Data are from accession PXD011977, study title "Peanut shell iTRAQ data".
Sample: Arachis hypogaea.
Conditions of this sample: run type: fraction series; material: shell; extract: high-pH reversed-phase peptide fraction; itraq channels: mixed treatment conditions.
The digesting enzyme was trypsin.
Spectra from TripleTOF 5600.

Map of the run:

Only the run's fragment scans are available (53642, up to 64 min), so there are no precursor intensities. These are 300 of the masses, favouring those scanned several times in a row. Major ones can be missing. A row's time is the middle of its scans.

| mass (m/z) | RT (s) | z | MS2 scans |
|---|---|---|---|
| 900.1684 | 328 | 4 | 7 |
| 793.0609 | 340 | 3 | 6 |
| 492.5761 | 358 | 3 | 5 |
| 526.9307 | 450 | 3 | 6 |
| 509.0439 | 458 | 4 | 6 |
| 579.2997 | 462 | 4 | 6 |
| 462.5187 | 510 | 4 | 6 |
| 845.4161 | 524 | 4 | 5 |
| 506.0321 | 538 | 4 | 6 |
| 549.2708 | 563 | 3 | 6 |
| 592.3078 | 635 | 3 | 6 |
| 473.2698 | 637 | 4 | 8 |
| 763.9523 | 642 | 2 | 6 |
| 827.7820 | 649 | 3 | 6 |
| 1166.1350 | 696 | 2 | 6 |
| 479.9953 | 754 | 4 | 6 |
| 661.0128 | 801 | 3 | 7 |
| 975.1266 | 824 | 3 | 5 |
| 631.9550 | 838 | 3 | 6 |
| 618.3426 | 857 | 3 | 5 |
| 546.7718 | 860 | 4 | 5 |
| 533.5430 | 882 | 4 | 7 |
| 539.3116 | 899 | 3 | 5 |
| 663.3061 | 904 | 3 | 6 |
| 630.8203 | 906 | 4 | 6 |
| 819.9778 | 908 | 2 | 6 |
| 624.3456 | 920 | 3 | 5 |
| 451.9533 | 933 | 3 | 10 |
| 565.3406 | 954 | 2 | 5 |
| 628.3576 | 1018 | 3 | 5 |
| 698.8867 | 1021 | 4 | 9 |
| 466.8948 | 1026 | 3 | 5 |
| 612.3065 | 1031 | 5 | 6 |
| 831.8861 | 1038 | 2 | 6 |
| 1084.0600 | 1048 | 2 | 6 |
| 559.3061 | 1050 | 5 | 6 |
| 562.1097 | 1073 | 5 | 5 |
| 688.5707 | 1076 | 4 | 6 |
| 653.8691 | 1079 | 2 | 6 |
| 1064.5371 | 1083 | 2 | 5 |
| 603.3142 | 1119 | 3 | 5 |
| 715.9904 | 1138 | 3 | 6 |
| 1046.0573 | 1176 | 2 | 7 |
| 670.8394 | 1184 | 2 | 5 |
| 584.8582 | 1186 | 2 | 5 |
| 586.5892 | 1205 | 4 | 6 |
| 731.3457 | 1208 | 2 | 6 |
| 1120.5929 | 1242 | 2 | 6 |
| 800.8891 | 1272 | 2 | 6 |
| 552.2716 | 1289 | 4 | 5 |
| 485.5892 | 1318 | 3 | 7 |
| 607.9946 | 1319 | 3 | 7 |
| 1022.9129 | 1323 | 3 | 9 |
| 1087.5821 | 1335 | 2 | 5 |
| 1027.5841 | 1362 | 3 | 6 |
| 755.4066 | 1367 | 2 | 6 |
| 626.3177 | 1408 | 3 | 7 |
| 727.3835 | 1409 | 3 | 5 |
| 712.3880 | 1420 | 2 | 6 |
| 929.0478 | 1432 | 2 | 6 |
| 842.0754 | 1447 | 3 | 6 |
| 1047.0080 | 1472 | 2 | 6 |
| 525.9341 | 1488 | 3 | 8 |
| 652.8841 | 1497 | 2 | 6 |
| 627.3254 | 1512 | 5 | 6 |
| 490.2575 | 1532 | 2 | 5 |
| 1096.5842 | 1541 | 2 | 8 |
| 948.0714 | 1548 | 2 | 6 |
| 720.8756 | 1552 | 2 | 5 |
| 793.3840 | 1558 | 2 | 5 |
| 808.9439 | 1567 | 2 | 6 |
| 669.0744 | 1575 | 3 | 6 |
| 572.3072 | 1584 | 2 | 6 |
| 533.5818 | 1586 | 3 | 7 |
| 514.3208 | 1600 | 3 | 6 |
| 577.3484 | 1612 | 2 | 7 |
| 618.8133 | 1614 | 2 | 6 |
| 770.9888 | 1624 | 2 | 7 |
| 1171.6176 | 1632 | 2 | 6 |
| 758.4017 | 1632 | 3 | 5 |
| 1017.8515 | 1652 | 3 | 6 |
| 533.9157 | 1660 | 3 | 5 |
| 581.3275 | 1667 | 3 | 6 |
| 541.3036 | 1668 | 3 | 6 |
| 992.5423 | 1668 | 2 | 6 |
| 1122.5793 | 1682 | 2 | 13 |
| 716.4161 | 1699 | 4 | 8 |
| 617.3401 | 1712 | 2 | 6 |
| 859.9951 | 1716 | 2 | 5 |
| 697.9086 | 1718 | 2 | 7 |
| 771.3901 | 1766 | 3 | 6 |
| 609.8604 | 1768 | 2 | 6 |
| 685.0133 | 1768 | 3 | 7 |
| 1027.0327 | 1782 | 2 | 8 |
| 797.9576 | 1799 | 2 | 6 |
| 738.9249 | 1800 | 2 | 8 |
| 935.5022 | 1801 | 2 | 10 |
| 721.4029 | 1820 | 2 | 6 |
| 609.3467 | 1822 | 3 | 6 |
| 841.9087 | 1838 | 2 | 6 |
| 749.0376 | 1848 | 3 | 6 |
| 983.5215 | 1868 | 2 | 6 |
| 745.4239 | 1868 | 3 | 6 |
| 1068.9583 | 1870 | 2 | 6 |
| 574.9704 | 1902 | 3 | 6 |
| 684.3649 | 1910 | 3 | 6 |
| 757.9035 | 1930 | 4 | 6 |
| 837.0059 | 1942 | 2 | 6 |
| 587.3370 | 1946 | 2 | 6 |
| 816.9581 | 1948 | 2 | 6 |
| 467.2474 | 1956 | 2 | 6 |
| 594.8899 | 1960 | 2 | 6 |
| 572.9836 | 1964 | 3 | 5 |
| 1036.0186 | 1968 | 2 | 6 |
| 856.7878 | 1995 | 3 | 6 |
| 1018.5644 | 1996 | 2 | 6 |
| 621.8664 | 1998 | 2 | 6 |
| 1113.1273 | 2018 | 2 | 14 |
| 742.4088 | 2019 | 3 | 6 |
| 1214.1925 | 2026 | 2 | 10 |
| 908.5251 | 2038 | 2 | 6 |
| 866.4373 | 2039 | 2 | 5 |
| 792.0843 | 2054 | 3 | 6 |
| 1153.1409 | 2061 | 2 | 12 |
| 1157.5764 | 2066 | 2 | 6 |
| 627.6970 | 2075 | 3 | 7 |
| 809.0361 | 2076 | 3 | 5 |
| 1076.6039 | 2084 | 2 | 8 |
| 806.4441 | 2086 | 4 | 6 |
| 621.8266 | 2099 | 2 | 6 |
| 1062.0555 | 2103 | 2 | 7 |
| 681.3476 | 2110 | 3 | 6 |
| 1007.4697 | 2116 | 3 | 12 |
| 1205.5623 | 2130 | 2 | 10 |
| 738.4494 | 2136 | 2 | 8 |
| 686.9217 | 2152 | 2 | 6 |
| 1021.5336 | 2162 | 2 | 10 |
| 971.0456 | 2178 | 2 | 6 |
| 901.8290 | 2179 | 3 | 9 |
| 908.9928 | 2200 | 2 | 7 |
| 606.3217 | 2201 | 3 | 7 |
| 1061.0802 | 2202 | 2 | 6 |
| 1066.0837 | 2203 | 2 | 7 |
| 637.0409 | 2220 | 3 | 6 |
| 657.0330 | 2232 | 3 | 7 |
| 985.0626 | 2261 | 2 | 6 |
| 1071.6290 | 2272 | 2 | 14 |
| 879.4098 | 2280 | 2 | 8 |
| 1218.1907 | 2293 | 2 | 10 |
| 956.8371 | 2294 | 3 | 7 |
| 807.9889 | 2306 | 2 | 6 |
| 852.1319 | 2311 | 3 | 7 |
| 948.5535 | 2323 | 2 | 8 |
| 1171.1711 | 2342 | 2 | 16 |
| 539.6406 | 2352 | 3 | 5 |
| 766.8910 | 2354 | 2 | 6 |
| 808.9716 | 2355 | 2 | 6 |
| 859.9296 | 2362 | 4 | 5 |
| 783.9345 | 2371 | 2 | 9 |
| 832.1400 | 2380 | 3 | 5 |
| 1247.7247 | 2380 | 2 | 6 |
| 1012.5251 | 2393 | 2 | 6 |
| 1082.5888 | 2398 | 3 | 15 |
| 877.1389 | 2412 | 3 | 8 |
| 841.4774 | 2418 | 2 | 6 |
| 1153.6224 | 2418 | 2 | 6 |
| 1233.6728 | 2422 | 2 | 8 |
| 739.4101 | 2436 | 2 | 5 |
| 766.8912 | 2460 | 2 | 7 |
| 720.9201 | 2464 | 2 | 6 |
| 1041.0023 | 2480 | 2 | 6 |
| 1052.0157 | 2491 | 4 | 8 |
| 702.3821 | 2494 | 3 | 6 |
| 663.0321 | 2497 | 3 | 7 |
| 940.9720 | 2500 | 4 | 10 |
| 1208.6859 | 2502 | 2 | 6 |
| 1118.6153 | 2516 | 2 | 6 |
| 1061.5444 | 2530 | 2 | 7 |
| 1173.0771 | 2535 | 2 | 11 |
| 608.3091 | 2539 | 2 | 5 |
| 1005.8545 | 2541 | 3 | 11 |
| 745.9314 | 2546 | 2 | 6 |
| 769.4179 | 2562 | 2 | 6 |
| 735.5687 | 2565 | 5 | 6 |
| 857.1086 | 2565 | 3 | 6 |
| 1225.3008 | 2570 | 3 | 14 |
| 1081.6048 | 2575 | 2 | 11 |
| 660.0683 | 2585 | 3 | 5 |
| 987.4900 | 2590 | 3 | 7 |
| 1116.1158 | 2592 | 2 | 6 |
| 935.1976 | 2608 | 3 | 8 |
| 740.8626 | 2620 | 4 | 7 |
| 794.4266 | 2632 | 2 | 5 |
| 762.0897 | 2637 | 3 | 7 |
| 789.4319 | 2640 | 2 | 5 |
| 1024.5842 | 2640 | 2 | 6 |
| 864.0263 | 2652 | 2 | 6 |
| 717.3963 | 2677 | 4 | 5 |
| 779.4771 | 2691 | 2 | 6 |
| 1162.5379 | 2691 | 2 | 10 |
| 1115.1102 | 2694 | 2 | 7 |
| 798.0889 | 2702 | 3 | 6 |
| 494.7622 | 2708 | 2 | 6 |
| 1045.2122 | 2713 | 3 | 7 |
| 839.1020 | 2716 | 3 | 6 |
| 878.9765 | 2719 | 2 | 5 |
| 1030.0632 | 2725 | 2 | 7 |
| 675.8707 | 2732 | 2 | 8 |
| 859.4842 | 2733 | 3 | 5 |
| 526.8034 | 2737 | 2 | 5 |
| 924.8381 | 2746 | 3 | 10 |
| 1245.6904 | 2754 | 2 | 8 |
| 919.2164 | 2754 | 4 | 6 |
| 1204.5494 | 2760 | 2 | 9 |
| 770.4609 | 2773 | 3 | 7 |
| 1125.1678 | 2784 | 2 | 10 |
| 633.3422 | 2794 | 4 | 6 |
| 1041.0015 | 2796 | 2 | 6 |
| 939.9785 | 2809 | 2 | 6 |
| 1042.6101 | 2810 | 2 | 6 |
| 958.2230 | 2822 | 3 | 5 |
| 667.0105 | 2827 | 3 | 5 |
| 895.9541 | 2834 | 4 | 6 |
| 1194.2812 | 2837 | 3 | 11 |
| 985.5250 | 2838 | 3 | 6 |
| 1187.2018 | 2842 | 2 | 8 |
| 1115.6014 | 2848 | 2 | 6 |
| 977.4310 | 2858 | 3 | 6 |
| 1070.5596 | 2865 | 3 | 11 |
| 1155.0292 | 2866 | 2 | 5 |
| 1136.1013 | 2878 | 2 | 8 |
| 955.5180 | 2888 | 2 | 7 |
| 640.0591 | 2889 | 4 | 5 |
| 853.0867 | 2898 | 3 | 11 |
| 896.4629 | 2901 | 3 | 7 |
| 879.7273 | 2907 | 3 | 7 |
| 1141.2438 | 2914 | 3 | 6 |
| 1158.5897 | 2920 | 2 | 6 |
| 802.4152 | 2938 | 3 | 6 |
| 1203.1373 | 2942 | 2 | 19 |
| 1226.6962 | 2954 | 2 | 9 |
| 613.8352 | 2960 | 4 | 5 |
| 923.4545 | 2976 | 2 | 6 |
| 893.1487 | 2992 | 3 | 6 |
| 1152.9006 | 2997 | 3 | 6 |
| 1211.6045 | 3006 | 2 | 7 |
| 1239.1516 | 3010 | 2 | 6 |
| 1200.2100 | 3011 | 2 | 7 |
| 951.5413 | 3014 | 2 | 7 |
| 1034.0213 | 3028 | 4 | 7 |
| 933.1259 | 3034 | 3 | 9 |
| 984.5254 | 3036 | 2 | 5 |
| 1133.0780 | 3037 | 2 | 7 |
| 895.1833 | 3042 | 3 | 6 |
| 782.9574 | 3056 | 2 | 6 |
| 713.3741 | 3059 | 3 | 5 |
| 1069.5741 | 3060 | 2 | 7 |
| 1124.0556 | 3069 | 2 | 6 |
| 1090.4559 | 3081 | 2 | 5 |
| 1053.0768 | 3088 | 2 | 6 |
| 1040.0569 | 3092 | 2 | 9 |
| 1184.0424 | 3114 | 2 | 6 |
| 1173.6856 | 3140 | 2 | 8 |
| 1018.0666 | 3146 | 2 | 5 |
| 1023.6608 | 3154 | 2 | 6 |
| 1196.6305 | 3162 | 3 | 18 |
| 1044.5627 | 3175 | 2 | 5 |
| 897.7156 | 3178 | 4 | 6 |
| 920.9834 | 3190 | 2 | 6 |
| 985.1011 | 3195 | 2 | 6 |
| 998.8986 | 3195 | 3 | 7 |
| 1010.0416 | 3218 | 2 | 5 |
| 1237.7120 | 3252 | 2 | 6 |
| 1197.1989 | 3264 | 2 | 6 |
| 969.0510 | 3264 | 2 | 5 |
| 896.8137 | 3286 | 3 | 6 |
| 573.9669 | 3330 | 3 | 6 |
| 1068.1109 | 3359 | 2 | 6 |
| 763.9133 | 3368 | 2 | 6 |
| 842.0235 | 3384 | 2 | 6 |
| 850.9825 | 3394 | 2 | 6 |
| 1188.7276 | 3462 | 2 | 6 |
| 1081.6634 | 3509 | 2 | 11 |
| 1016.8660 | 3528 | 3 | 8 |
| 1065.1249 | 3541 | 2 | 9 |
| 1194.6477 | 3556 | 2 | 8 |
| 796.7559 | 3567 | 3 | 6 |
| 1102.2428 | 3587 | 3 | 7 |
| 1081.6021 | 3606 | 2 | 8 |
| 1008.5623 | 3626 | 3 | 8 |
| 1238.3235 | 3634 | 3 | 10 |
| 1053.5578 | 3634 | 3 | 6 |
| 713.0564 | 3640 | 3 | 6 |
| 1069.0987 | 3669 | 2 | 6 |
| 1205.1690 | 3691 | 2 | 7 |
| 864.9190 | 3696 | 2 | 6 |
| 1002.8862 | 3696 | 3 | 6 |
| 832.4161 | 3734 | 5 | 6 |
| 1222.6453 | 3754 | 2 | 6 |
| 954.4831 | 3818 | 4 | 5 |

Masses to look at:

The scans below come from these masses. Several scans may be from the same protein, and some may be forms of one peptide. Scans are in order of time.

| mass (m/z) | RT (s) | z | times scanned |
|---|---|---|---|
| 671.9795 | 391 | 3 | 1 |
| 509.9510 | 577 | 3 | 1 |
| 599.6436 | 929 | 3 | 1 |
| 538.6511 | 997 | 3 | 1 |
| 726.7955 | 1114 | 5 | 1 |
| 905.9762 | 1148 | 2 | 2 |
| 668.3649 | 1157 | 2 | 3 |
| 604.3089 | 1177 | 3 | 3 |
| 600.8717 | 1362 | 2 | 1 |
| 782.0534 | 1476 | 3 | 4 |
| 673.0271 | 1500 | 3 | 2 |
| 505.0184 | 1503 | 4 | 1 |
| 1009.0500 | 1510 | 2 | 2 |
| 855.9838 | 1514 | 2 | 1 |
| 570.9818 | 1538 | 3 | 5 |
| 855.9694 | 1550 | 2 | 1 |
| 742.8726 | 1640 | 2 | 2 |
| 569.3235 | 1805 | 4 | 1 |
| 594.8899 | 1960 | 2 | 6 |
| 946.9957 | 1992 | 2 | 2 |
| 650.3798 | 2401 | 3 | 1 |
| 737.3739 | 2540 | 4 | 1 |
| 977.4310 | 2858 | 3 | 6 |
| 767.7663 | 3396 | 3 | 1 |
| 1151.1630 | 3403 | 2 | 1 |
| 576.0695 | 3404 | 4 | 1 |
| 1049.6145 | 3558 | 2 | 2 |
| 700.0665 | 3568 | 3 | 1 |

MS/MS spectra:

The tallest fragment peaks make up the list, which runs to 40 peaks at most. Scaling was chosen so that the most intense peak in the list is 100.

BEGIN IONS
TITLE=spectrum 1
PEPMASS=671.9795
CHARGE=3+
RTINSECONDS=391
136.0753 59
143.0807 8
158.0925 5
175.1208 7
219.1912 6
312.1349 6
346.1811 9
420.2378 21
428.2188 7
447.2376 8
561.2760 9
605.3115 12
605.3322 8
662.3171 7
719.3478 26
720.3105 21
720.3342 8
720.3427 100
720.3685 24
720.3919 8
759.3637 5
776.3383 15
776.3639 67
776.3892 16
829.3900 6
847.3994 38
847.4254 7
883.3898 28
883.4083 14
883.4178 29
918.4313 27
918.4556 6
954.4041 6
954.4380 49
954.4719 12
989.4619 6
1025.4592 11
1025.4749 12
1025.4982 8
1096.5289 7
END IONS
ID: [+304.2054]-DGQDYAAAAAGGTNTGGGR
Certainty: very strong
Protein: Eukaryotic translation initiation factor 3 subunit C (Ahy_A06g026922, A0A445CM22)
Assignments: 136.08 -> imm. Y | 143.08 -> int AA | 158.09 -> y1-NH3 | 175.12 -> y1 | 346.18 -> y4 | 420.24 -> b1 | 447.24 -> y5 | 561.28 -> y6 | 605.31 -> b3 | 662.32 -> y7 | 719.35 -> y8 | 720.34 -> b4 | 776.36 -> y9 | 829.39 -> y10-H2O | 847.40 -> y10 | 883.41 -> b5 | 918.43 -> y11 | 954.44 -> b6 | 989.46 -> y12 | 1025.47 -> b7 | 1096.53 -> b8

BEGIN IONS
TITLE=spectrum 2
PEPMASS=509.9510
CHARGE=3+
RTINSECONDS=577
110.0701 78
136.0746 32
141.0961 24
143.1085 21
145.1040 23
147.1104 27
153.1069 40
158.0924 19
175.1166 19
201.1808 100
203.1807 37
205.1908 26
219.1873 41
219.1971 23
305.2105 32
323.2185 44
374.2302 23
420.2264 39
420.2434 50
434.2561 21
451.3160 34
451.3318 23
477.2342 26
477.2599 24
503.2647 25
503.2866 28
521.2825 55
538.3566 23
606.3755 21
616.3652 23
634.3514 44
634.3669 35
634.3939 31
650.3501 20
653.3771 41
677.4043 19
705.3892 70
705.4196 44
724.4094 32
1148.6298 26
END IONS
ID: [+304.2054]-DTLAVADSK[+304.2054]
Certainty: very strong
Protein: Nop domain-containing protein (Ahy_A03g016320, A0A445E2V1)
Assignments: 305.21 -> whole tag | 420.24 -> b1 | 451.32 -> y1 | 503.29 -> b2-H2O | 521.28 -> b2 | 538.36 -> y2 | 606.38 -> a3 | 616.37 -> b3-H2O | 634.37 -> b3 | 653.38 -> y3 | 705.42 -> b4 | 724.41 -> y4

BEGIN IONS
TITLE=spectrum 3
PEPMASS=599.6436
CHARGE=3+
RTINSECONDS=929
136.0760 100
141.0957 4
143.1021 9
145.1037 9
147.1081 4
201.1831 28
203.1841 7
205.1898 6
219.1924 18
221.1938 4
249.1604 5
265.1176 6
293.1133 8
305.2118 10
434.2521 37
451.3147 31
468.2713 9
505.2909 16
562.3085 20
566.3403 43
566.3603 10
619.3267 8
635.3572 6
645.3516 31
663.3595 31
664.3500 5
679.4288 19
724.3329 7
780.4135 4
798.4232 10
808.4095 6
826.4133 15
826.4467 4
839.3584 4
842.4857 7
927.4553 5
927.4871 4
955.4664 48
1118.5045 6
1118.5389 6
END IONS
ID: [+304.2054]-EAGTYEYLDK[+304.2054]
Certainty: very strong
Protein: glutamate-1-semialdehyde 2,1-aminomutase (Ahy_A03g016588, A0A445E3R9)
Assignments: 136.08 -> imm. Y | 265.12 -> int TY | 293.11 -> int YE | 305.21 -> whole tag | 434.25 -> b1 | 451.31 -> y1 | 505.29 -> b2 | 562.31 -> b3 | 566.34 -> y2 | 645.35 -> b4-H2O | 663.36 -> b4 | 679.43 -> y3 | 798.42 -> a5 | 808.41 -> b5-H2O | 826.41 -> b5 | 842.49 -> y4 | 955.47 -> b6 | 1118.54 -> b7

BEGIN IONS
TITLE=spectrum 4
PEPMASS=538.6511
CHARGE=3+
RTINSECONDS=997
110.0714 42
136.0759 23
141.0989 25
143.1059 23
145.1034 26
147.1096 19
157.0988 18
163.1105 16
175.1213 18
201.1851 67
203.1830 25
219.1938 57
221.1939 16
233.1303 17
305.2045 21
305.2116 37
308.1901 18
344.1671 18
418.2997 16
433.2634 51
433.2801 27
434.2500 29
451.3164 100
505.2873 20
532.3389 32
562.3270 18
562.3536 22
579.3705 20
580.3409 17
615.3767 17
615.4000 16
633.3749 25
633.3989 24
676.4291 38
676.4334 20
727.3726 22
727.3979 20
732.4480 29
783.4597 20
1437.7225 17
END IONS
ID: [+304.2054]-QVTVVGFQK[+304.2054]
Certainty: very strong
Protein: Flavin-containing monooxygenase (Ahy_A06g030746, A0A445CXF2)
Assignments: 305.21 -> whole tag | 433.26 -> b1 | 451.32 -> y1 | 532.34 -> b2 | 562.35 -> y2-NH3 | 579.37 -> y2 | 615.38 -> b3-H2O | 633.40 -> b3 | 732.45 -> b4 | 783.46 -> y4

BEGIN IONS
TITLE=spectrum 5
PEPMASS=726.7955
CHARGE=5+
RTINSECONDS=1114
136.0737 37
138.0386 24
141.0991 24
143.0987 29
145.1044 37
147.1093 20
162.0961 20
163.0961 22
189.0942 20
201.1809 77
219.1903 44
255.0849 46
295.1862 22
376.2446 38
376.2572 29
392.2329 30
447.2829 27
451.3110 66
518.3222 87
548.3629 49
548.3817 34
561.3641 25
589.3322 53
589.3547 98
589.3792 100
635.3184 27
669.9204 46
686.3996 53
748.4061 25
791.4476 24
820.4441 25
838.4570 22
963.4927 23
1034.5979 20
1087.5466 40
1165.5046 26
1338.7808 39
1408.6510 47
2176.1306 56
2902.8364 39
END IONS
ID: [+304.2054]-AAAAPPPPPPPASLFSSESSQPSSSK[+304.2054]PK[+304.2054]
Certainty: strong
Protein: Adenylyl cyclase-associated protein (Ahy_A07g035569, A0A445CE54)
Assignments: 376.24 -> b1 | 447.28 -> b2 | 451.31 -> y1 | 518.32 -> b3 | 548.36 -> y2 | 561.36 -> a4 | 589.35 -> b4 | 669.92 -> y7^2 | 686.40 -> b5 | 791.45 -> int PSSSK[+304.2054] | 820.44 -> y18^3 | 1338.78 -> y7

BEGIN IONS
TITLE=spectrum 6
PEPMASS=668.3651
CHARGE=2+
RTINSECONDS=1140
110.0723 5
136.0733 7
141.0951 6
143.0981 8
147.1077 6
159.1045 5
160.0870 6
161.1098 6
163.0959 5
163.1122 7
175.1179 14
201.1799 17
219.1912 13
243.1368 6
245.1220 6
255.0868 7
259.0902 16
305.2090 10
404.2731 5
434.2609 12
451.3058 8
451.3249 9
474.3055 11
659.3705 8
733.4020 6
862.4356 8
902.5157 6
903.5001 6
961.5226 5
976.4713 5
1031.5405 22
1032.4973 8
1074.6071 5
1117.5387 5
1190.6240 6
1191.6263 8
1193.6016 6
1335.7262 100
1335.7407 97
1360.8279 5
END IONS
ID: [+304.2054]-EGLEEVISR
Certainty: very strong
Protein: Prefoldin subunit 2 (Ahy_A07g036891, A0A445CHA5)
Assignments: 175.12 -> y1 | 245.12 -> y2-NH3 | 434.26 -> b1 | 474.31 -> y4 | 659.37 -> p-H2O^2 | 733.40 -> b4 | 862.44 -> b5 | 961.52 -> b6 | 1074.61 -> b7 | 1335.74 -> p

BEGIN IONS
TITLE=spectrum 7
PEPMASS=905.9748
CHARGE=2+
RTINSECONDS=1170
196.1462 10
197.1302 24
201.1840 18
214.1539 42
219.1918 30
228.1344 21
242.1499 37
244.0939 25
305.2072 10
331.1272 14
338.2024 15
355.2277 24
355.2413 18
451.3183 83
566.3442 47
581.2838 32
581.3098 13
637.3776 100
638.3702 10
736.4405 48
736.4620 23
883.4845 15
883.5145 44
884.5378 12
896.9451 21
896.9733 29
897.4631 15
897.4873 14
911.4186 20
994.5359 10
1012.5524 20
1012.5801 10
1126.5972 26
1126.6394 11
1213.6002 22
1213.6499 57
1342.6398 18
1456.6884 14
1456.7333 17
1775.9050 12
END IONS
ID: QLLNESNEFVADK[+304.2054]
Certainty: very strong
Protein: Triosephosphate isomerase (Ahy_B08g094191, A0A444Y8D3)
Assignments: 214.15 -> a2 | 228.13 -> int LN | 242.15 -> b2 | 244.09 -> int NE | 338.20 -> b3-NH3 | 355.23 -> b3 | 451.32 -> y1 | 566.34 -> y2 | 581.28 -> b5-NH3 | 637.38 -> y3 | 736.44 -> y4 | 883.51 -> y5 | 896.97 -> p-H2O^2 | 897.46 -> p-NH3^2 | 911.42 -> b8-NH3 | 994.54 -> y6-H2O | 1012.55 -> y6 | 1126.60 -> y7 | 1213.65 -> y8 | 1342.64 -> b12-H2O | 1456.73 -> y10

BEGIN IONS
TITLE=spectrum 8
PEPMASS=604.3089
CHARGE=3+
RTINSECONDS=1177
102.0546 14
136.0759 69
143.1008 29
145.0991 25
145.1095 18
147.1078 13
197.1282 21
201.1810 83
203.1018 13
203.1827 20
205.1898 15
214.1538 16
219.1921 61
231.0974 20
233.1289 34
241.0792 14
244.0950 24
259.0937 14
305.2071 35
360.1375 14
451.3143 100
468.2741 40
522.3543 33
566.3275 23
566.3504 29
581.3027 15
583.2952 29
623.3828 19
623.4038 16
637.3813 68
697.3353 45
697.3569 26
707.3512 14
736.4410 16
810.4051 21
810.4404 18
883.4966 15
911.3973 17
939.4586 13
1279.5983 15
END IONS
Same neutral mass as scan 7, in a different charge state and at about the same time. Recurring here: scan 7's y1, y2, y3 and y4.
ID: QLLNESNEFVADK[+304.2054]
Certainty: moderate
Protein: Triosephosphate isomerase (Ahy_B08g094191, A0A444Y8D3), if the peptide is right
Assignments: 102.05 -> imm. E | 214.15 -> a2 | 451.31 -> y1 | 566.35 -> y2 | 581.30 -> b5-NH3 | 637.38 -> y3 | 736.44 -> y4 | 911.40 -> b8-NH3

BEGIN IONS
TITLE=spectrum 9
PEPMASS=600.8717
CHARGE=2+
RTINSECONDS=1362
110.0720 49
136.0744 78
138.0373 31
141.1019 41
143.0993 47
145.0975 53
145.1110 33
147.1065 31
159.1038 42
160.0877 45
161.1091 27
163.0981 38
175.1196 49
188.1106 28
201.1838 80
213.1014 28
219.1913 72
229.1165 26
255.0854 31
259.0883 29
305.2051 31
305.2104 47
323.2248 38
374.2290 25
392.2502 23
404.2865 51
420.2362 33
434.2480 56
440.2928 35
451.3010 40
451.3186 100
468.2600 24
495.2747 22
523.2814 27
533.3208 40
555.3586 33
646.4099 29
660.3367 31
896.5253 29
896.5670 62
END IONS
ID: [+304.2054]-EVLPAVLR
Certainty: strong
Protein: Prefoldin subunit 2 (Ahy_A07g036891, A0A445CHA5)
Assignments: 175.12 -> y1 | 305.21 -> whole tag | 434.25 -> b1 | 440.29 -> y4-H2O | 533.32 -> b2 | 555.36 -> y5 | 646.41 -> b3

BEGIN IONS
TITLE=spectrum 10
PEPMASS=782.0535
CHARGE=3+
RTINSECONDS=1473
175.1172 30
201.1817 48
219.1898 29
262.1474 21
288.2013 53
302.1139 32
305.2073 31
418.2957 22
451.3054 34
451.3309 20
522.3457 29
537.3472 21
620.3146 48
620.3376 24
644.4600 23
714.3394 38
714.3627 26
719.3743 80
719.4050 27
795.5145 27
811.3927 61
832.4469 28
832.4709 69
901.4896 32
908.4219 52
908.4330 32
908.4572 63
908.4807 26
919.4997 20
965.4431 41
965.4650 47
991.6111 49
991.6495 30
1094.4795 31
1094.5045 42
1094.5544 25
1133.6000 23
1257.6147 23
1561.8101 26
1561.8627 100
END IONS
ID: [+304.2054]-GEEVISMTVEGPPPPEESR
Certainty: very strong
Protein: Small nuclear ribonucleoprotein-associated protein (Ahy_A07g031363, A0A445C3L8)
Assignments: 175.12 -> y1 | 262.15 -> y2 | 620.31 -> b3 | 714.34 -> y6 | 719.37 -> b4 | 811.39 -> y7 | 832.47 -> b5 | 901.49 -> b6-H2O | 908.46 -> y8 | 919.50 -> b6 | 965.47 -> y9 | 1094.50 -> y10

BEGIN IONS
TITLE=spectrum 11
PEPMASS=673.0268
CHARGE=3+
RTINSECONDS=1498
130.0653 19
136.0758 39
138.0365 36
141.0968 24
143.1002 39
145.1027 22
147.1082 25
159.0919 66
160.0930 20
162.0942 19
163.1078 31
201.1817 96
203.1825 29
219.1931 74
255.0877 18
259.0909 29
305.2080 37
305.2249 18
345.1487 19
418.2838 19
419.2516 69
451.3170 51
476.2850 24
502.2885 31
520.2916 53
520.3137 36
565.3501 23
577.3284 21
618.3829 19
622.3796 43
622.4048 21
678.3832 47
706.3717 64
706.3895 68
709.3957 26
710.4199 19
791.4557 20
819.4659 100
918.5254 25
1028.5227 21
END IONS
ID: [+304.2054]-NTWIVADGFSGNK[+304.2054]
Certainty: very strong
Protein: Rhodanese domain-containing protein (Ahy_A01g000286, A0A445EJR8)
Assignments: 159.09 -> imm. W | 160.09 -> imm. W isotope | 305.21 -> whole tag | 419.25 -> b1 | 451.32 -> y1 | 502.29 -> b2-H2O | 520.29 -> b2 | 565.35 -> y2 | 622.38 -> y3 | 678.38 -> a3 | 706.39 -> b3 | 819.47 -> b4 | 918.53 -> b5 | 1028.52 -> y7

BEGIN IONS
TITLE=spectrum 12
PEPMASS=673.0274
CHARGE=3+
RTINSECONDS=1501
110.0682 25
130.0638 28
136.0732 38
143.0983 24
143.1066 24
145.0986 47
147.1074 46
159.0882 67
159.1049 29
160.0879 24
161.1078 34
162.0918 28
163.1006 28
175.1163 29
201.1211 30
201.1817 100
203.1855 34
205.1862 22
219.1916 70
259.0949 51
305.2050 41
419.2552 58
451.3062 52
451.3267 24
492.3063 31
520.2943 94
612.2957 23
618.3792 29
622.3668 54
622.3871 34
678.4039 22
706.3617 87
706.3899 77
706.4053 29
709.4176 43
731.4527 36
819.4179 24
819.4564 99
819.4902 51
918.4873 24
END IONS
The same precursor as scan 11 and at about the same time. Recurring here: that scan's b1, b2, b3, b4, y1 and y3.
ID: [+304.2054]-NTWIVADGFSGNK[+304.2054]
Certainty: very strong
Protein: Rhodanese domain-containing protein (Ahy_A01g000286, A0A445EJR8)
Assignments: 419.26 -> b1 | 451.33 -> y1 | 492.31 -> a2 | 520.29 -> b2 | 622.39 -> y3 | 706.39 -> b3 | 709.42 -> y4 | 819.46 -> b4

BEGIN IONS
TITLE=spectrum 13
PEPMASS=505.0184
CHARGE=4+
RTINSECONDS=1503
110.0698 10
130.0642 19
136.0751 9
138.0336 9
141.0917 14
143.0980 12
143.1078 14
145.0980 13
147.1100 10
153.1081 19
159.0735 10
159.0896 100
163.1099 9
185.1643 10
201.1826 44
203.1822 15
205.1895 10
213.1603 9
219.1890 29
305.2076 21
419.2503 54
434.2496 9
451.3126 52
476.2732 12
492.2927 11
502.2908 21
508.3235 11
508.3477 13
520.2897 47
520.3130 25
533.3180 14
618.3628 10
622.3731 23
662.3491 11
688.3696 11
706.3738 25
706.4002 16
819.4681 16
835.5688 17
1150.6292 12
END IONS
Same neutral mass as scan 11, at another charge and at about the same time. The peaks in common include that scan's b1, b3, y1 and y3.
ID: [+304.2054]-NTWIVADGFSGNK[+304.2054]
Certainty: very strong
Protein: Rhodanese domain-containing protein (Ahy_A01g000286, A0A445EJR8)
Assignments: 159.09 -> imm. W | 305.21 -> whole tag | 419.25 -> b1 | 451.31 -> y1 | 502.29 -> b2-H2O | 622.37 -> y3 | 688.37 -> b3-H2O | 706.37 -> b3

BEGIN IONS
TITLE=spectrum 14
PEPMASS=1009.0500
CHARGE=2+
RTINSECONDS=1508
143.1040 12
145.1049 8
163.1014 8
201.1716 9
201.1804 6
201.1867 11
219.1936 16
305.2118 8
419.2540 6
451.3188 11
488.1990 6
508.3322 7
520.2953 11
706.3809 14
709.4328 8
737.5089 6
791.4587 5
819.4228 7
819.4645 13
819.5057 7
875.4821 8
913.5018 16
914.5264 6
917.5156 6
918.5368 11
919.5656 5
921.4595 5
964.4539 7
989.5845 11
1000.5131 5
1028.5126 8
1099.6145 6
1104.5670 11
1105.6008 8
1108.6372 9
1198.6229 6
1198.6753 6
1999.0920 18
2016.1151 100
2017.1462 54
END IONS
Same neutral mass as scan 12, in a different charge state and at about the same time. The peaks in common include scan 12's b1, b2, b3, b4 and y1.
ID: [+304.2054]-NTWIVADGFSGNK[+304.2054]
Certainty: very strong
Protein: Rhodanese domain-containing protein (Ahy_A01g000286, A0A445EJR8)
Assignments: 305.21 -> whole tag | 419.25 -> b1 | 451.32 -> y1 | 520.30 -> b2 | 706.38 -> b3 | 819.46 -> b4 | 913.50 -> y6 | 918.54 -> b5 | 989.58 -> b6 | 1028.51 -> y7 | 1198.62 -> y9

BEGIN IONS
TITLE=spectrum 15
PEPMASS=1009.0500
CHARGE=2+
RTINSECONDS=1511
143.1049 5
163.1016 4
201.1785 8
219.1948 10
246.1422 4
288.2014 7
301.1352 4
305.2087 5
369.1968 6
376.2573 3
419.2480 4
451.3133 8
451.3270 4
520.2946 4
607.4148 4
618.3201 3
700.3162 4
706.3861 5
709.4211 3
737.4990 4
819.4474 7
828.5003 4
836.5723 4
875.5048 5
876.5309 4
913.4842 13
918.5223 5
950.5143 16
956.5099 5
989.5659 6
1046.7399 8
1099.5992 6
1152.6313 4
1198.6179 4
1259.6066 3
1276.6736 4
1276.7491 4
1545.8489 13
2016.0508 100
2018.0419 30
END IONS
Same precursor as scan 14 and at about the same time. Shared peaks include that scan's b2, b3, b4, b5, b6, y1, y6 and y9.
ID: [+304.2054]-NTWIVADGFSGNK[+304.2054]
Certainty: strong
Protein: Rhodanese domain-containing protein (Ahy_A01g000286, A0A445EJR8)
Assignments: 305.21 -> whole tag | 419.25 -> b1 | 451.31 -> y1 | 520.29 -> b2 | 706.39 -> b3 | 709.42 -> y4 | 819.45 -> b4 | 913.48 -> y6 | 918.52 -> b5 | 989.57 -> b6 | 1198.62 -> y9

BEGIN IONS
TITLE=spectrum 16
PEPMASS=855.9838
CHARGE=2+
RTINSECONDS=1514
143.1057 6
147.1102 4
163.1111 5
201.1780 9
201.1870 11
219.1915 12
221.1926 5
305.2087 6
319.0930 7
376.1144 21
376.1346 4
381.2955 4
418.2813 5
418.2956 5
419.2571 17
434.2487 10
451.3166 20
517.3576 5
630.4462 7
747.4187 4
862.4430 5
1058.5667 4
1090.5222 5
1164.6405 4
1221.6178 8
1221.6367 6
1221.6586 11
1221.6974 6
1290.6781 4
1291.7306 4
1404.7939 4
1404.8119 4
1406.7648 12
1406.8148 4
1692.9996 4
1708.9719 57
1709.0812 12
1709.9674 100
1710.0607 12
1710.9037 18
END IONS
ID: [+304.2054]-ELAEDIDGLK[+304.2054]
Certainty: strong
Protein: Cyanobacterial aminoacyl-tRNA synthetase CAAD domain-containing protein (Ahy_B02g057472, A0A445ABZ3)
Assignments: 434.25 -> b1 | 451.32 -> y1 | 747.42 -> b4 | 862.44 -> b5 | 1164.64 -> y8

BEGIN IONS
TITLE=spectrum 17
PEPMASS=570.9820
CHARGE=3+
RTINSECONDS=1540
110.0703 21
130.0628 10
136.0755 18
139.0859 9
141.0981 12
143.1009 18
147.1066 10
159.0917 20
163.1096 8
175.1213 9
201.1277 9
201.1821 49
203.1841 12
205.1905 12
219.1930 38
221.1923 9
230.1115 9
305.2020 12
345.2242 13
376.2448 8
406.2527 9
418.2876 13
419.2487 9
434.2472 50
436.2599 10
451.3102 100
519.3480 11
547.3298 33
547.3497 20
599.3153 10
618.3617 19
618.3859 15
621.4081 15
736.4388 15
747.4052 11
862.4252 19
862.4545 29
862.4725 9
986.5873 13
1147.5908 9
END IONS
The same neutral mass as scan 16, in a different charge state and at about the same time. Recurring here: that scan's b1, b4, b5 and y1.
ID: [+304.2054]-ELAEDIDGLK[+304.2054]
Certainty: very strong
Protein: Cyanobacterial aminoacyl-tRNA synthetase CAAD domain-containing protein (Ahy_B02g057472, A0A445ABZ3)
Assignments: 406.25 -> a1 | 434.25 -> b1 | 451.31 -> y1 | 547.33 -> b2 | 618.36 -> b3 | 621.41 -> y3 | 736.44 -> y4 | 747.41 -> b4 | 862.43 -> b5 | 1147.59 -> y8-NH3

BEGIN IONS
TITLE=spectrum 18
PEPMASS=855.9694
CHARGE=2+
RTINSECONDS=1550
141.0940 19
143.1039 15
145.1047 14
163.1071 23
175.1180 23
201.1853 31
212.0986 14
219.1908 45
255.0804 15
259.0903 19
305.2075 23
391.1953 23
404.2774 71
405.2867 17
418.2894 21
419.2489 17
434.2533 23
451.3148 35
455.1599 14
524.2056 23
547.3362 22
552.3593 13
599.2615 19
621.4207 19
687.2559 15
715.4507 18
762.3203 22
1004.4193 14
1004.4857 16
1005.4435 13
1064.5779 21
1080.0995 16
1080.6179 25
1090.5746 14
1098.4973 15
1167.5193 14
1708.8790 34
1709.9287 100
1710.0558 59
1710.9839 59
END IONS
The same neutral mass as scan 17, in a different charge state and at about the same time. Recurring here: that scan's b1, b2, y1 and y3.
ID: [+304.2054]-ELAEDIDGLK[+304.2054]
Certainty: strong
Protein: Cyanobacterial aminoacyl-tRNA synthetase CAAD domain-containing protein (Ahy_B02g057472, A0A445ABZ3)
Assignments: 434.25 -> b1 | 451.31 -> y1 | 547.34 -> b2 | 621.42 -> y3

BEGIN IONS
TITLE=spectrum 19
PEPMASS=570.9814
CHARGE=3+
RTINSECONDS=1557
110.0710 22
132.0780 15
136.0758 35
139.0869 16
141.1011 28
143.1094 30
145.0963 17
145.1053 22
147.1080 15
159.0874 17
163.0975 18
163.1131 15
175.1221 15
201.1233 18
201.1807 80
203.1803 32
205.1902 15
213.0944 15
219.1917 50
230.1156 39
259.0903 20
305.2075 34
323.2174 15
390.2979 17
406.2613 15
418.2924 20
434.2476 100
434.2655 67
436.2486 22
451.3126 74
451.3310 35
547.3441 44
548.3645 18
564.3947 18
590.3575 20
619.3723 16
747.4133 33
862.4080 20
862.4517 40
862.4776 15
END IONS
Same precursor as scan 17 and at about the same time. The peaks in common include scan 17's b1, b4 and y1.
ID: [+304.2054]-ELAEDIDGLK[+304.2054]
Certainty: very strong
Protein: Cyanobacterial aminoacyl-tRNA synthetase CAAD domain-containing protein (Ahy_B02g057472, A0A445ABZ3)
Assignments: 305.21 -> whole tag | 406.26 -> a1 | 434.25 -> b1 | 451.31 -> y1 | 547.34 -> b2 | 564.39 -> y2 | 747.41 -> b4 | 862.45 -> b5

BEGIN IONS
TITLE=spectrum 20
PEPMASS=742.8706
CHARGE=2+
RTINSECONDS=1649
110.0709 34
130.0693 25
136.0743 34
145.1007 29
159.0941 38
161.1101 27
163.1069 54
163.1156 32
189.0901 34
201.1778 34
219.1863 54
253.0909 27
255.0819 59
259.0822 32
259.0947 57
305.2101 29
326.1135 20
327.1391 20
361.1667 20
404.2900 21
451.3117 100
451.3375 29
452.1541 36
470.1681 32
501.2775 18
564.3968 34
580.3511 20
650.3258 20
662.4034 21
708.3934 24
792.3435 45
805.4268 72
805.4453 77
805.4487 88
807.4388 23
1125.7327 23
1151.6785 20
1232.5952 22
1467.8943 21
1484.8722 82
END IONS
ID: unidentified

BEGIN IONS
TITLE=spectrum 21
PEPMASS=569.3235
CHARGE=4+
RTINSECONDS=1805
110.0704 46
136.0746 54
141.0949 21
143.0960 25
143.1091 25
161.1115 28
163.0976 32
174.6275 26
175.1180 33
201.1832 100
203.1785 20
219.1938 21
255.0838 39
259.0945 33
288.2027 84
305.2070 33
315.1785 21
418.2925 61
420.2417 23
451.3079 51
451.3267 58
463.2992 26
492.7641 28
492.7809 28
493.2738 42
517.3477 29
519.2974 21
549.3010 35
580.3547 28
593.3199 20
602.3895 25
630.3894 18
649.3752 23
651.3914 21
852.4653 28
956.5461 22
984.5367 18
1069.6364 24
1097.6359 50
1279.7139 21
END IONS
ID: [+304.2054]-IVHSENLISNVIAEK[+304.2054]
Certainty: very strong
Protein: Uncharacterized protein (Ahy_B03g062459, A0A444ZUC3)
Assignments: 110.07 -> imm. H | 418.29 -> b1 | 451.33 -> y1 | 492.78 -> b6^2 | 580.35 -> y2 | 649.38 -> b9^2 | 651.39 -> y3 | 956.55 -> a6 | 984.54 -> b6 | 1097.64 -> b7 | 1279.71 -> b9-H2O

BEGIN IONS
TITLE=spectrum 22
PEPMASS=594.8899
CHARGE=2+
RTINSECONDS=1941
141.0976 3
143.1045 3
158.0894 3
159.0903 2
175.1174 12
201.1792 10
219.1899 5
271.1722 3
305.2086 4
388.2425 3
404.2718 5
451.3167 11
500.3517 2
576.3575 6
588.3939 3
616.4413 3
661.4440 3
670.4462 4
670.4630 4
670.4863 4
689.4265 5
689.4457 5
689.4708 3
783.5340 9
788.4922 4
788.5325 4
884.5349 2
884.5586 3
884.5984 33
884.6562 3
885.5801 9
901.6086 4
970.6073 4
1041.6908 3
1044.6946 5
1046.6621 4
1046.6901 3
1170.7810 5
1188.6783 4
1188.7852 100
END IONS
ID: [+304.2054]-TLGLVLLR
Certainty: very strong
Protein: Small nuclear ribonucleoprotein-associated protein (Ahy_A07g031363, A0A445C3L8)
Assignments: 158.09 -> y1-NH3 | 175.12 -> y1 | 271.17 -> y2-NH3 | 305.21 -> whole tag | 500.35 -> y4 | 576.36 -> b3 | 670.46 -> y6 | 689.45 -> b4 | 783.53 -> y7 | 788.53 -> b5 | 901.61 -> b6 | 1188.79 -> p

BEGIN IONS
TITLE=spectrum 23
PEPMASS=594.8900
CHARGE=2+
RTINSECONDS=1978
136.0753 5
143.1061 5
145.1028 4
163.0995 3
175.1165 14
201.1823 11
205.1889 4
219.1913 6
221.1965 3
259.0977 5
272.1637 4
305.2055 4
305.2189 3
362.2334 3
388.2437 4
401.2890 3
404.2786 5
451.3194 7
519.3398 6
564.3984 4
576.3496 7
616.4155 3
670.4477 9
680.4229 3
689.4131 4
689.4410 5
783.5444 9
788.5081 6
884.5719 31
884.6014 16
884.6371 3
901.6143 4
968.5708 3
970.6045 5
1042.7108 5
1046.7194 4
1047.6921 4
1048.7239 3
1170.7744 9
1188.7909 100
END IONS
The same precursor as scan 22. Recurring here: scan 22's b3, b4, b6, y1, y6 and y7.
ID: [+304.2054]-TLGLVLLR
Certainty: very strong
Protein: Small nuclear ribonucleoprotein-associated protein (Ahy_A07g031363, A0A445C3L8)
Assignments: 175.12 -> y1 | 401.29 -> y3 | 519.34 -> b2 | 576.35 -> b3 | 670.45 -> y6 | 689.44 -> b4 | 783.54 -> y7 | 788.51 -> b5 | 901.61 -> b6 | 1188.79 -> p

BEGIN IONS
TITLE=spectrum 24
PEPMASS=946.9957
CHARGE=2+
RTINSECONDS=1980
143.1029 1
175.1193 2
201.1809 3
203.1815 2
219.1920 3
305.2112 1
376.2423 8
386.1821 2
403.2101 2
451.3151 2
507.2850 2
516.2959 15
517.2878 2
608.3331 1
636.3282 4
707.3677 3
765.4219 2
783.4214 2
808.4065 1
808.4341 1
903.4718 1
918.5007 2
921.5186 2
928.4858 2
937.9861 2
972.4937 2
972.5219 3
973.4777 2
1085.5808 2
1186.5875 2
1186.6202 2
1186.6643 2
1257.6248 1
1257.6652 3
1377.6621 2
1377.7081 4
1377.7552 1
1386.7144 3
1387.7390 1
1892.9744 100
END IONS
ID: [+304.2054]-AMEATIGGGGLDLPMR
Certainty: very strong
Protein: Eukaryotic translation initiation factor 3 subunit C (Ahy_A06g026922, A0A445CM22)
Assignments: 175.12 -> y1 | 305.21 -> whole tag | 376.24 -> b1 | 386.18 -> y3-NH3 | 403.21 -> y3 | 507.29 -> b2 | 516.30 -> y4 | 608.33 -> a3 | 636.33 -> b3 | 707.37 -> b4 | 783.42 -> y7-H2O | 808.41 -> b5 | 921.52 -> b6 | 937.99 -> p-H2O^2 | 972.49 -> y10 | 1085.58 -> y11 | 1186.62 -> y12 | 1257.67 -> y13 | 1377.71 -> b12 | 1386.71 -> y14 | 1892.97 -> p

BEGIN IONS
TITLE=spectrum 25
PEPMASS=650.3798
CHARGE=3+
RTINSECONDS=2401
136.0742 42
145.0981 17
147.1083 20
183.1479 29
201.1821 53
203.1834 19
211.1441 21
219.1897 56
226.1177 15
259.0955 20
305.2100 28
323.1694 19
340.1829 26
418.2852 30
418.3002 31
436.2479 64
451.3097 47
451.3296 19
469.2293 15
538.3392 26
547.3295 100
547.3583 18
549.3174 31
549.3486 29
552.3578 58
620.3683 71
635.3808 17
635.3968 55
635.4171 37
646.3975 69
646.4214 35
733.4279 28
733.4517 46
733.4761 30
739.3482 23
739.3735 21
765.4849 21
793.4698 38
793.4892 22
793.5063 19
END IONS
ID: [+304.2054]-MIAIPLEELPSK[+304.2054]
Certainty: strong
Protein: Rhodanese domain-containing protein (Ahy_A01g000286, A0A445EJR8)
Assignments: 305.21 -> whole tag | 340.18 -> int PLE | 436.25 -> b1 | 451.31 -> y1 | 538.34 -> y2 | 620.37 -> b3 | 635.40 -> y3 | 733.45 -> b4

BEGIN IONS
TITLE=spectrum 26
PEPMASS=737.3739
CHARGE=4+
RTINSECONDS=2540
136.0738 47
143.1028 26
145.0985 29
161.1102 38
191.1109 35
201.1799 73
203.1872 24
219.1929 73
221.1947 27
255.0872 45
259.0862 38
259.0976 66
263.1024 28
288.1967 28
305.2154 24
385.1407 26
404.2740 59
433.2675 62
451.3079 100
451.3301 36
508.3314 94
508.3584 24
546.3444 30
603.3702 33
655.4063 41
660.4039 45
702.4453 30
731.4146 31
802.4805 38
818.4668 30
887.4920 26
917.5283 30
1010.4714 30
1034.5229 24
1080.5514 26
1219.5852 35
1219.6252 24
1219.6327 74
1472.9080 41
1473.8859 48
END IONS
ID: [+304.2054]-QLGGASSENAVFDASQYDFFGK[+304.2054]
Certainty: very strong
Protein: mRNA decay factor PAT1 domain-containing protein (Ahy_A08g040230, A0A445BZ74)
Assignments: 136.07 -> imm. Y | 433.27 -> b1 | 451.31 -> y1 | 508.33 -> y2 | 546.34 -> b2 | 603.37 -> b3 | 655.41 -> y3 | 660.40 -> b4 | 731.41 -> b5 | 802.48 -> y4 | 818.47 -> b6 | 887.49 -> b7-H2O | 1034.52 -> b8 | 1080.55 -> y6 | 1219.63 -> b10

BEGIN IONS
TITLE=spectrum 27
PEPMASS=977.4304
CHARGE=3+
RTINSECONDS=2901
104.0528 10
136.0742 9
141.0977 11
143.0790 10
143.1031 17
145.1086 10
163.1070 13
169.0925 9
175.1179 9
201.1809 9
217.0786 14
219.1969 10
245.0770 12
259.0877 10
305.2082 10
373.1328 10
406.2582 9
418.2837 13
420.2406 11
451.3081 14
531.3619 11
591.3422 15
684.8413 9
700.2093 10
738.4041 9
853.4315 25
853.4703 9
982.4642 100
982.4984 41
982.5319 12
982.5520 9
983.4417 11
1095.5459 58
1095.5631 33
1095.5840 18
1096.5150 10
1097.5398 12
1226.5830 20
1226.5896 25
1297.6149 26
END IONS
ID: [+304.2054]-TANFDELMAAAAAEDGENGDIDEQGA at M+1
Certainty: strong
Assignments: 104.05 -> imm. M | 305.21 -> whole tag | 373.13 -> int DEQ | 406.26 -> b1 | 591.34 -> b3 | 738.40 -> b4 | 853.43 -> b5 | 982.46 -> b6 | 1095.56 -> b7 | 1226.59 -> b8 | 1297.61 -> b9

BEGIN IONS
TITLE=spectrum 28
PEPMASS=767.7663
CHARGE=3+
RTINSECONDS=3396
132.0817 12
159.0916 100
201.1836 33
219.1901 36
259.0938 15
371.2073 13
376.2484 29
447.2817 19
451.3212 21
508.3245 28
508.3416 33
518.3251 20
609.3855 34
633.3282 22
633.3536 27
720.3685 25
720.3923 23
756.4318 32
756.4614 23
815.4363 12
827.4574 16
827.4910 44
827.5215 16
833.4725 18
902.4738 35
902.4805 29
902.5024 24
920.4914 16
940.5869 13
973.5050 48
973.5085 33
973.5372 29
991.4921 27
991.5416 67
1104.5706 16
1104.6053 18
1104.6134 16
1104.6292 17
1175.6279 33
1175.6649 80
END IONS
ID: [+304.2054]-AAADSLSALAWIAFTGK[+304.2054]
Certainty: very strong
Protein: Adenylyl cyclase-associated protein (Ahy_A07g035569, A0A445CE54)
Assignments: 159.09 -> imm. W | 371.21 -> int LAW | 376.25 -> b1 | 447.28 -> b2 | 451.32 -> y1 | 508.34 -> y2 | 518.33 -> b3 | 609.39 -> y3 | 633.35 -> b4 | 720.39 -> b5 | 756.46 -> y4 | 827.49 -> y5 | 833.47 -> b6 | 902.48 -> b7-H2O | 920.49 -> b7 | 940.59 -> y6 | 973.54 -> b8-H2O | 991.54 -> b8 | 1104.61 -> b9 | 1175.66 -> b10

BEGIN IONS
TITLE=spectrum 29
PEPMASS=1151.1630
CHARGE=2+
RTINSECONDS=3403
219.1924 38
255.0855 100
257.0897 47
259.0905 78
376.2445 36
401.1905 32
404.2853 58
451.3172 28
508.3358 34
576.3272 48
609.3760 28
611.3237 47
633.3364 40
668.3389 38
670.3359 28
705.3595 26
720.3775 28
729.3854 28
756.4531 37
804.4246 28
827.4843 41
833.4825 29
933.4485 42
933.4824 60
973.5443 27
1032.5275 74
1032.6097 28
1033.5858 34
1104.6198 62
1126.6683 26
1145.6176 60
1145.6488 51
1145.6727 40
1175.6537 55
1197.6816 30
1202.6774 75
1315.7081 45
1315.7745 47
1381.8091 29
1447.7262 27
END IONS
Same neutral mass as scan 28, at another charge and at about the same time. Recurring here: that scan's b6, b9, b10, y1, y2, y3, y4 and y5.
ID: [+304.2054]-AAADSLSALAWIAFTGK[+304.2054]
Certainty: very strong
Protein: Adenylyl cyclase-associated protein (Ahy_A07g035569, A0A445CE54)
Assignments: 376.24 -> b1 | 451.32 -> y1 | 508.34 -> y2 | 609.38 -> y3 | 720.38 -> b5 | 756.45 -> y4 | 827.48 -> y5 | 833.48 -> b6 | 973.54 -> b8-H2O | 1104.62 -> b9 | 1126.67 -> y7 | 1175.65 -> b10 | 1197.68 -> y8 | 1381.81 -> y10

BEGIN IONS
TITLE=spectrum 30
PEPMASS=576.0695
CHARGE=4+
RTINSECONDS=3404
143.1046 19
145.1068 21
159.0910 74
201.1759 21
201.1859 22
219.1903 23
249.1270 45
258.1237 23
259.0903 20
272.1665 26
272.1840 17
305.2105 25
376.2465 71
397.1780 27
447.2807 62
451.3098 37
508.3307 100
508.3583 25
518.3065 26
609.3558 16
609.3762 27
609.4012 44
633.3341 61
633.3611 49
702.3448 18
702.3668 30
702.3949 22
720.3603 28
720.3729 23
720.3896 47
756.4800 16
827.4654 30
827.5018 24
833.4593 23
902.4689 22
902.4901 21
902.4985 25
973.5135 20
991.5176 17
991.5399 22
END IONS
The same neutral mass as scan 28, at another charge and at about the same time. Recurring here: scan 28's b4, b5, b6, b8, y1, y2, y3 and y5.
ID: [+304.2054]-AAADSLSALAWIAFTGK[+304.2054]
Certainty: very strong
Protein: Adenylyl cyclase-associated protein (Ahy_A07g035569, A0A445CE54)
Assignments: 159.09 -> imm. W | 258.12 -> int AW | 305.21 -> whole tag | 376.25 -> b1 | 447.28 -> b2 | 451.31 -> y1 | 508.33 -> y2 | 609.38 -> y3 | 633.36 -> b4 | 702.37 -> b5-H2O | 720.39 -> b5 | 827.50 -> y5 | 833.46 -> b6 | 902.49 -> b7-H2O | 973.51 -> b8-H2O | 991.54 -> b8

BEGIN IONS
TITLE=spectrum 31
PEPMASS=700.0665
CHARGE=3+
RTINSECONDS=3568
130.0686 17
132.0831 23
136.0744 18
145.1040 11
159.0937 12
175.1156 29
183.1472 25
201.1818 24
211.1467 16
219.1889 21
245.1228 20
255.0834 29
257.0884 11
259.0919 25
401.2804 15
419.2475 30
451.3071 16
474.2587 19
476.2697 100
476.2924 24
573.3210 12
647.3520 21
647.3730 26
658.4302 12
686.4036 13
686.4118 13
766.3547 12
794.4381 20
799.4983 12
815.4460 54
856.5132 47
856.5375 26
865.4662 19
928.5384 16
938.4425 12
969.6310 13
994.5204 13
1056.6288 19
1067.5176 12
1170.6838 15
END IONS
ID: [+304.2054]-GNPLELNSIGGLLDLLR
Certainty: very strong
Protein: Tubulin--tyrosine ligase-like protein 12 SET-like domain-containing protein (Ahy_B03g065413, A0A445A1I9)
Assignments: 175.12 -> y1 | 401.28 -> y3 | 476.27 -> b2 | 476.29 -> y9-H2O^2 | 573.32 -> b3 | 686.41 -> b4 | 799.50 -> y7 | 815.45 -> b5 | 856.51 -> y8 | 928.54 -> b6 | 1056.63 -> y10 | 1170.68 -> y11

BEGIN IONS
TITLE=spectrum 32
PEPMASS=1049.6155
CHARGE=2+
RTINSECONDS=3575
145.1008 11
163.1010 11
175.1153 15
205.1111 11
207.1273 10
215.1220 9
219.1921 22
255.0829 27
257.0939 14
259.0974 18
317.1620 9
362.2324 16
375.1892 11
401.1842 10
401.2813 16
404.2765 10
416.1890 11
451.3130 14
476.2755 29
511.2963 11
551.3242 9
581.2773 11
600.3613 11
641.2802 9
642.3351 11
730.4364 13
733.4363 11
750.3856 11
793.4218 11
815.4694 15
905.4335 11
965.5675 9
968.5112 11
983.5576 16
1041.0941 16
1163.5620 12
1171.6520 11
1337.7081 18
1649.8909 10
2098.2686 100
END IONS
ID: [+304.2054]-GNPLELNSIGGLLDLLR
Certainty: strong
Protein: Tubulin--tyrosine ligase-like protein 12 SET-like domain-containing protein (Ahy_B03g065413, A0A445A1I9)
Assignments: 362.23 -> b1 | 401.28 -> y3 | 476.28 -> b2 | 815.47 -> b5 | 1041.09 -> p-NH3^2

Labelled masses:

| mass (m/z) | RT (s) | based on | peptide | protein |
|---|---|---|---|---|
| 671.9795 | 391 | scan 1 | [+304.2054]-DGQDYAAAAAGGTNTGGGR | Eukaryotic translation initiation factor 3 subunit C (A0A445CM22) |
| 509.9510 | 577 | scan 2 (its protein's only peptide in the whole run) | [+304.2054]-DTLAVADSK[+304.2054] | Nop domain-containing protein (A0A445E2V1) (rests on one peptide) |
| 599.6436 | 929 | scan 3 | [+304.2054]-EAGTYEYLDK[+304.2054] | glutamate-1-semialdehyde 2,1-aminomutase (A0A445E3R9) |
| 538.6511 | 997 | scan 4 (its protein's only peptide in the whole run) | [+304.2054]-QVTVVGFQK[+304.2054] | Flavin-containing monooxygenase (A0A445CXF2) (rests on one peptide) |
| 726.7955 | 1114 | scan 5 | [+304.2054]-AAAAPPPPPPPASLFSSESSQPSSSK[+304.2054]PK[+304.2054] | Adenylyl cyclase-associated protein (A0A445CE54) |
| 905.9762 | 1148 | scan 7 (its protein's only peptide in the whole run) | QLLNESNEFVADK[+304.2054] | Triosephosphate isomerase (A0A444Y8D3) (rests on one peptide) |
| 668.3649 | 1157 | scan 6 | [+304.2054]-EGLEEVISR | Prefoldin subunit 2 (A0A445CHA5) |
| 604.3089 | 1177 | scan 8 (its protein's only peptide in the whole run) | QLLNESNEFVADK[+304.2054] (uncertain) | Triosephosphate isomerase (A0A444Y8D3), if the peptide is right (rests on one peptide) |
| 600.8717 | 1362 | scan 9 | [+304.2054]-EVLPAVLR | Prefoldin subunit 2 (A0A445CHA5) |
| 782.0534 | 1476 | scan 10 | [+304.2054]-GEEVISMTVEGPPPPEESR | Small nuclear ribonucleoprotein-associated protein (A0A445C3L8) |
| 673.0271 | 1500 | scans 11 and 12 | [+304.2054]-NTWIVADGFSGNK[+304.2054] | Rhodanese domain-containing protein (A0A445EJR8) |
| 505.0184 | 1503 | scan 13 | [+304.2054]-NTWIVADGFSGNK[+304.2054] | Rhodanese domain-containing protein (A0A445EJR8) |
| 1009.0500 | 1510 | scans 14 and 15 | [+304.2054]-NTWIVADGFSGNK[+304.2054] | Rhodanese domain-containing protein (A0A445EJR8) |
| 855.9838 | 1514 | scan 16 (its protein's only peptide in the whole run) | [+304.2054]-ELAEDIDGLK[+304.2054] | Cyanobacterial aminoacyl-tRNA synthetase CAAD domain-containing protein (A0A445ABZ3) (rests on one peptide) |
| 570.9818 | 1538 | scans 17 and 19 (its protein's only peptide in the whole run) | [+304.2054]-ELAEDIDGLK[+304.2054] | Cyanobacterial aminoacyl-tRNA synthetase CAAD domain-containing protein (A0A445ABZ3) (rests on one peptide) |
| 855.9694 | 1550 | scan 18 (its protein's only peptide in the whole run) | [+304.2054]-ELAEDIDGLK[+304.2054] | Cyanobacterial aminoacyl-tRNA synthetase CAAD domain-containing protein (A0A445ABZ3) (rests on one peptide) |
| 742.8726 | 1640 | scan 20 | not assigned | - |
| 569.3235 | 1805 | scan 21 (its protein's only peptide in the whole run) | [+304.2054]-IVHSENLISNVIAEK[+304.2054] | Uncharacterized protein (A0A444ZUC3) (rests on one peptide) |
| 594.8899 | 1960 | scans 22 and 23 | [+304.2054]-TLGLVLLR | Small nuclear ribonucleoprotein-associated protein (A0A445C3L8) |
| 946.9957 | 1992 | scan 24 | [+304.2054]-AMEATIGGGGLDLPMR | Eukaryotic translation initiation factor 3 subunit C (A0A445CM22) |
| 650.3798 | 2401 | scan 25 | [+304.2054]-MIAIPLEELPSK[+304.2054] | Rhodanese domain-containing protein (A0A445EJR8) |
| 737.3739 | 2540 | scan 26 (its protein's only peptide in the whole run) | [+304.2054]-QLGGASSENAVFDASQYDFFGK[+304.2054] | mRNA decay factor PAT1 domain-containing protein (A0A445BZ74) (rests on one peptide) |
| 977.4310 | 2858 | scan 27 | [+304.2054]-TANFDELMAAAAAEDGENGDIDEQGA at M+1 | - |
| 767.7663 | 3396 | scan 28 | [+304.2054]-AAADSLSALAWIAFTGK[+304.2054] | Adenylyl cyclase-associated protein (A0A445CE54) |
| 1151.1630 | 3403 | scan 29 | [+304.2054]-AAADSLSALAWIAFTGK[+304.2054] | Adenylyl cyclase-associated protein (A0A445CE54) |
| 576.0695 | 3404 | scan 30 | [+304.2054]-AAADSLSALAWIAFTGK[+304.2054] | Adenylyl cyclase-associated protein (A0A445CE54) |
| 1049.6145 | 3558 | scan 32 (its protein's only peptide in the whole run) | [+304.2054]-GNPLELNSIGGLLDLLR | Tubulin--tyrosine ligase-like protein 12 SET-like domain-containing protein (A0A445A1I9) (rests on one peptide) |
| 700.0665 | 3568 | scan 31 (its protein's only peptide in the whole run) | [+304.2054]-GNPLELNSIGGLLDLLR | Tubulin--tyrosine ligase-like protein 12 SET-like domain-containing protein (A0A445A1I9) (rests on one peptide) |

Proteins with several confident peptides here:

- Scans 1 and 24: 2 peptides of Eukaryotic translation initiation factor 3 subunit C (Ahy_A06g026922, A0A445CM22). These scans cover residues 814-829 and 832-850 of its 931 residues.
- Scans 5, 28, 29 and 30: 2 peptides of Adenylyl cyclase-associated protein (Ahy_A07g035569, A0A445CE54). These scans cover residues 133-149 and 226-253 of its 470 residues.
- Scans 6 and 9: 2 peptides of Prefoldin subunit 2 (Ahy_A07g036891, A0A445CHA5). These scans cover residues 288-295 and 298-306 of its 360 residues.
- Scans 10, 22 and 23: 2 peptides of Small nuclear ribonucleoprotein-associated protein (Ahy_A07g031363, A0A445C3L8). These scans cover residues 70-96 of its 283 residues.
- Scans 11, 12, 13, 14, 15 and 25: 2 peptides of Rhodanese domain-containing protein (Ahy_A01g000286, A0A445EJR8). These scans cover residues 275-286 and 342-354 of its 402 residues.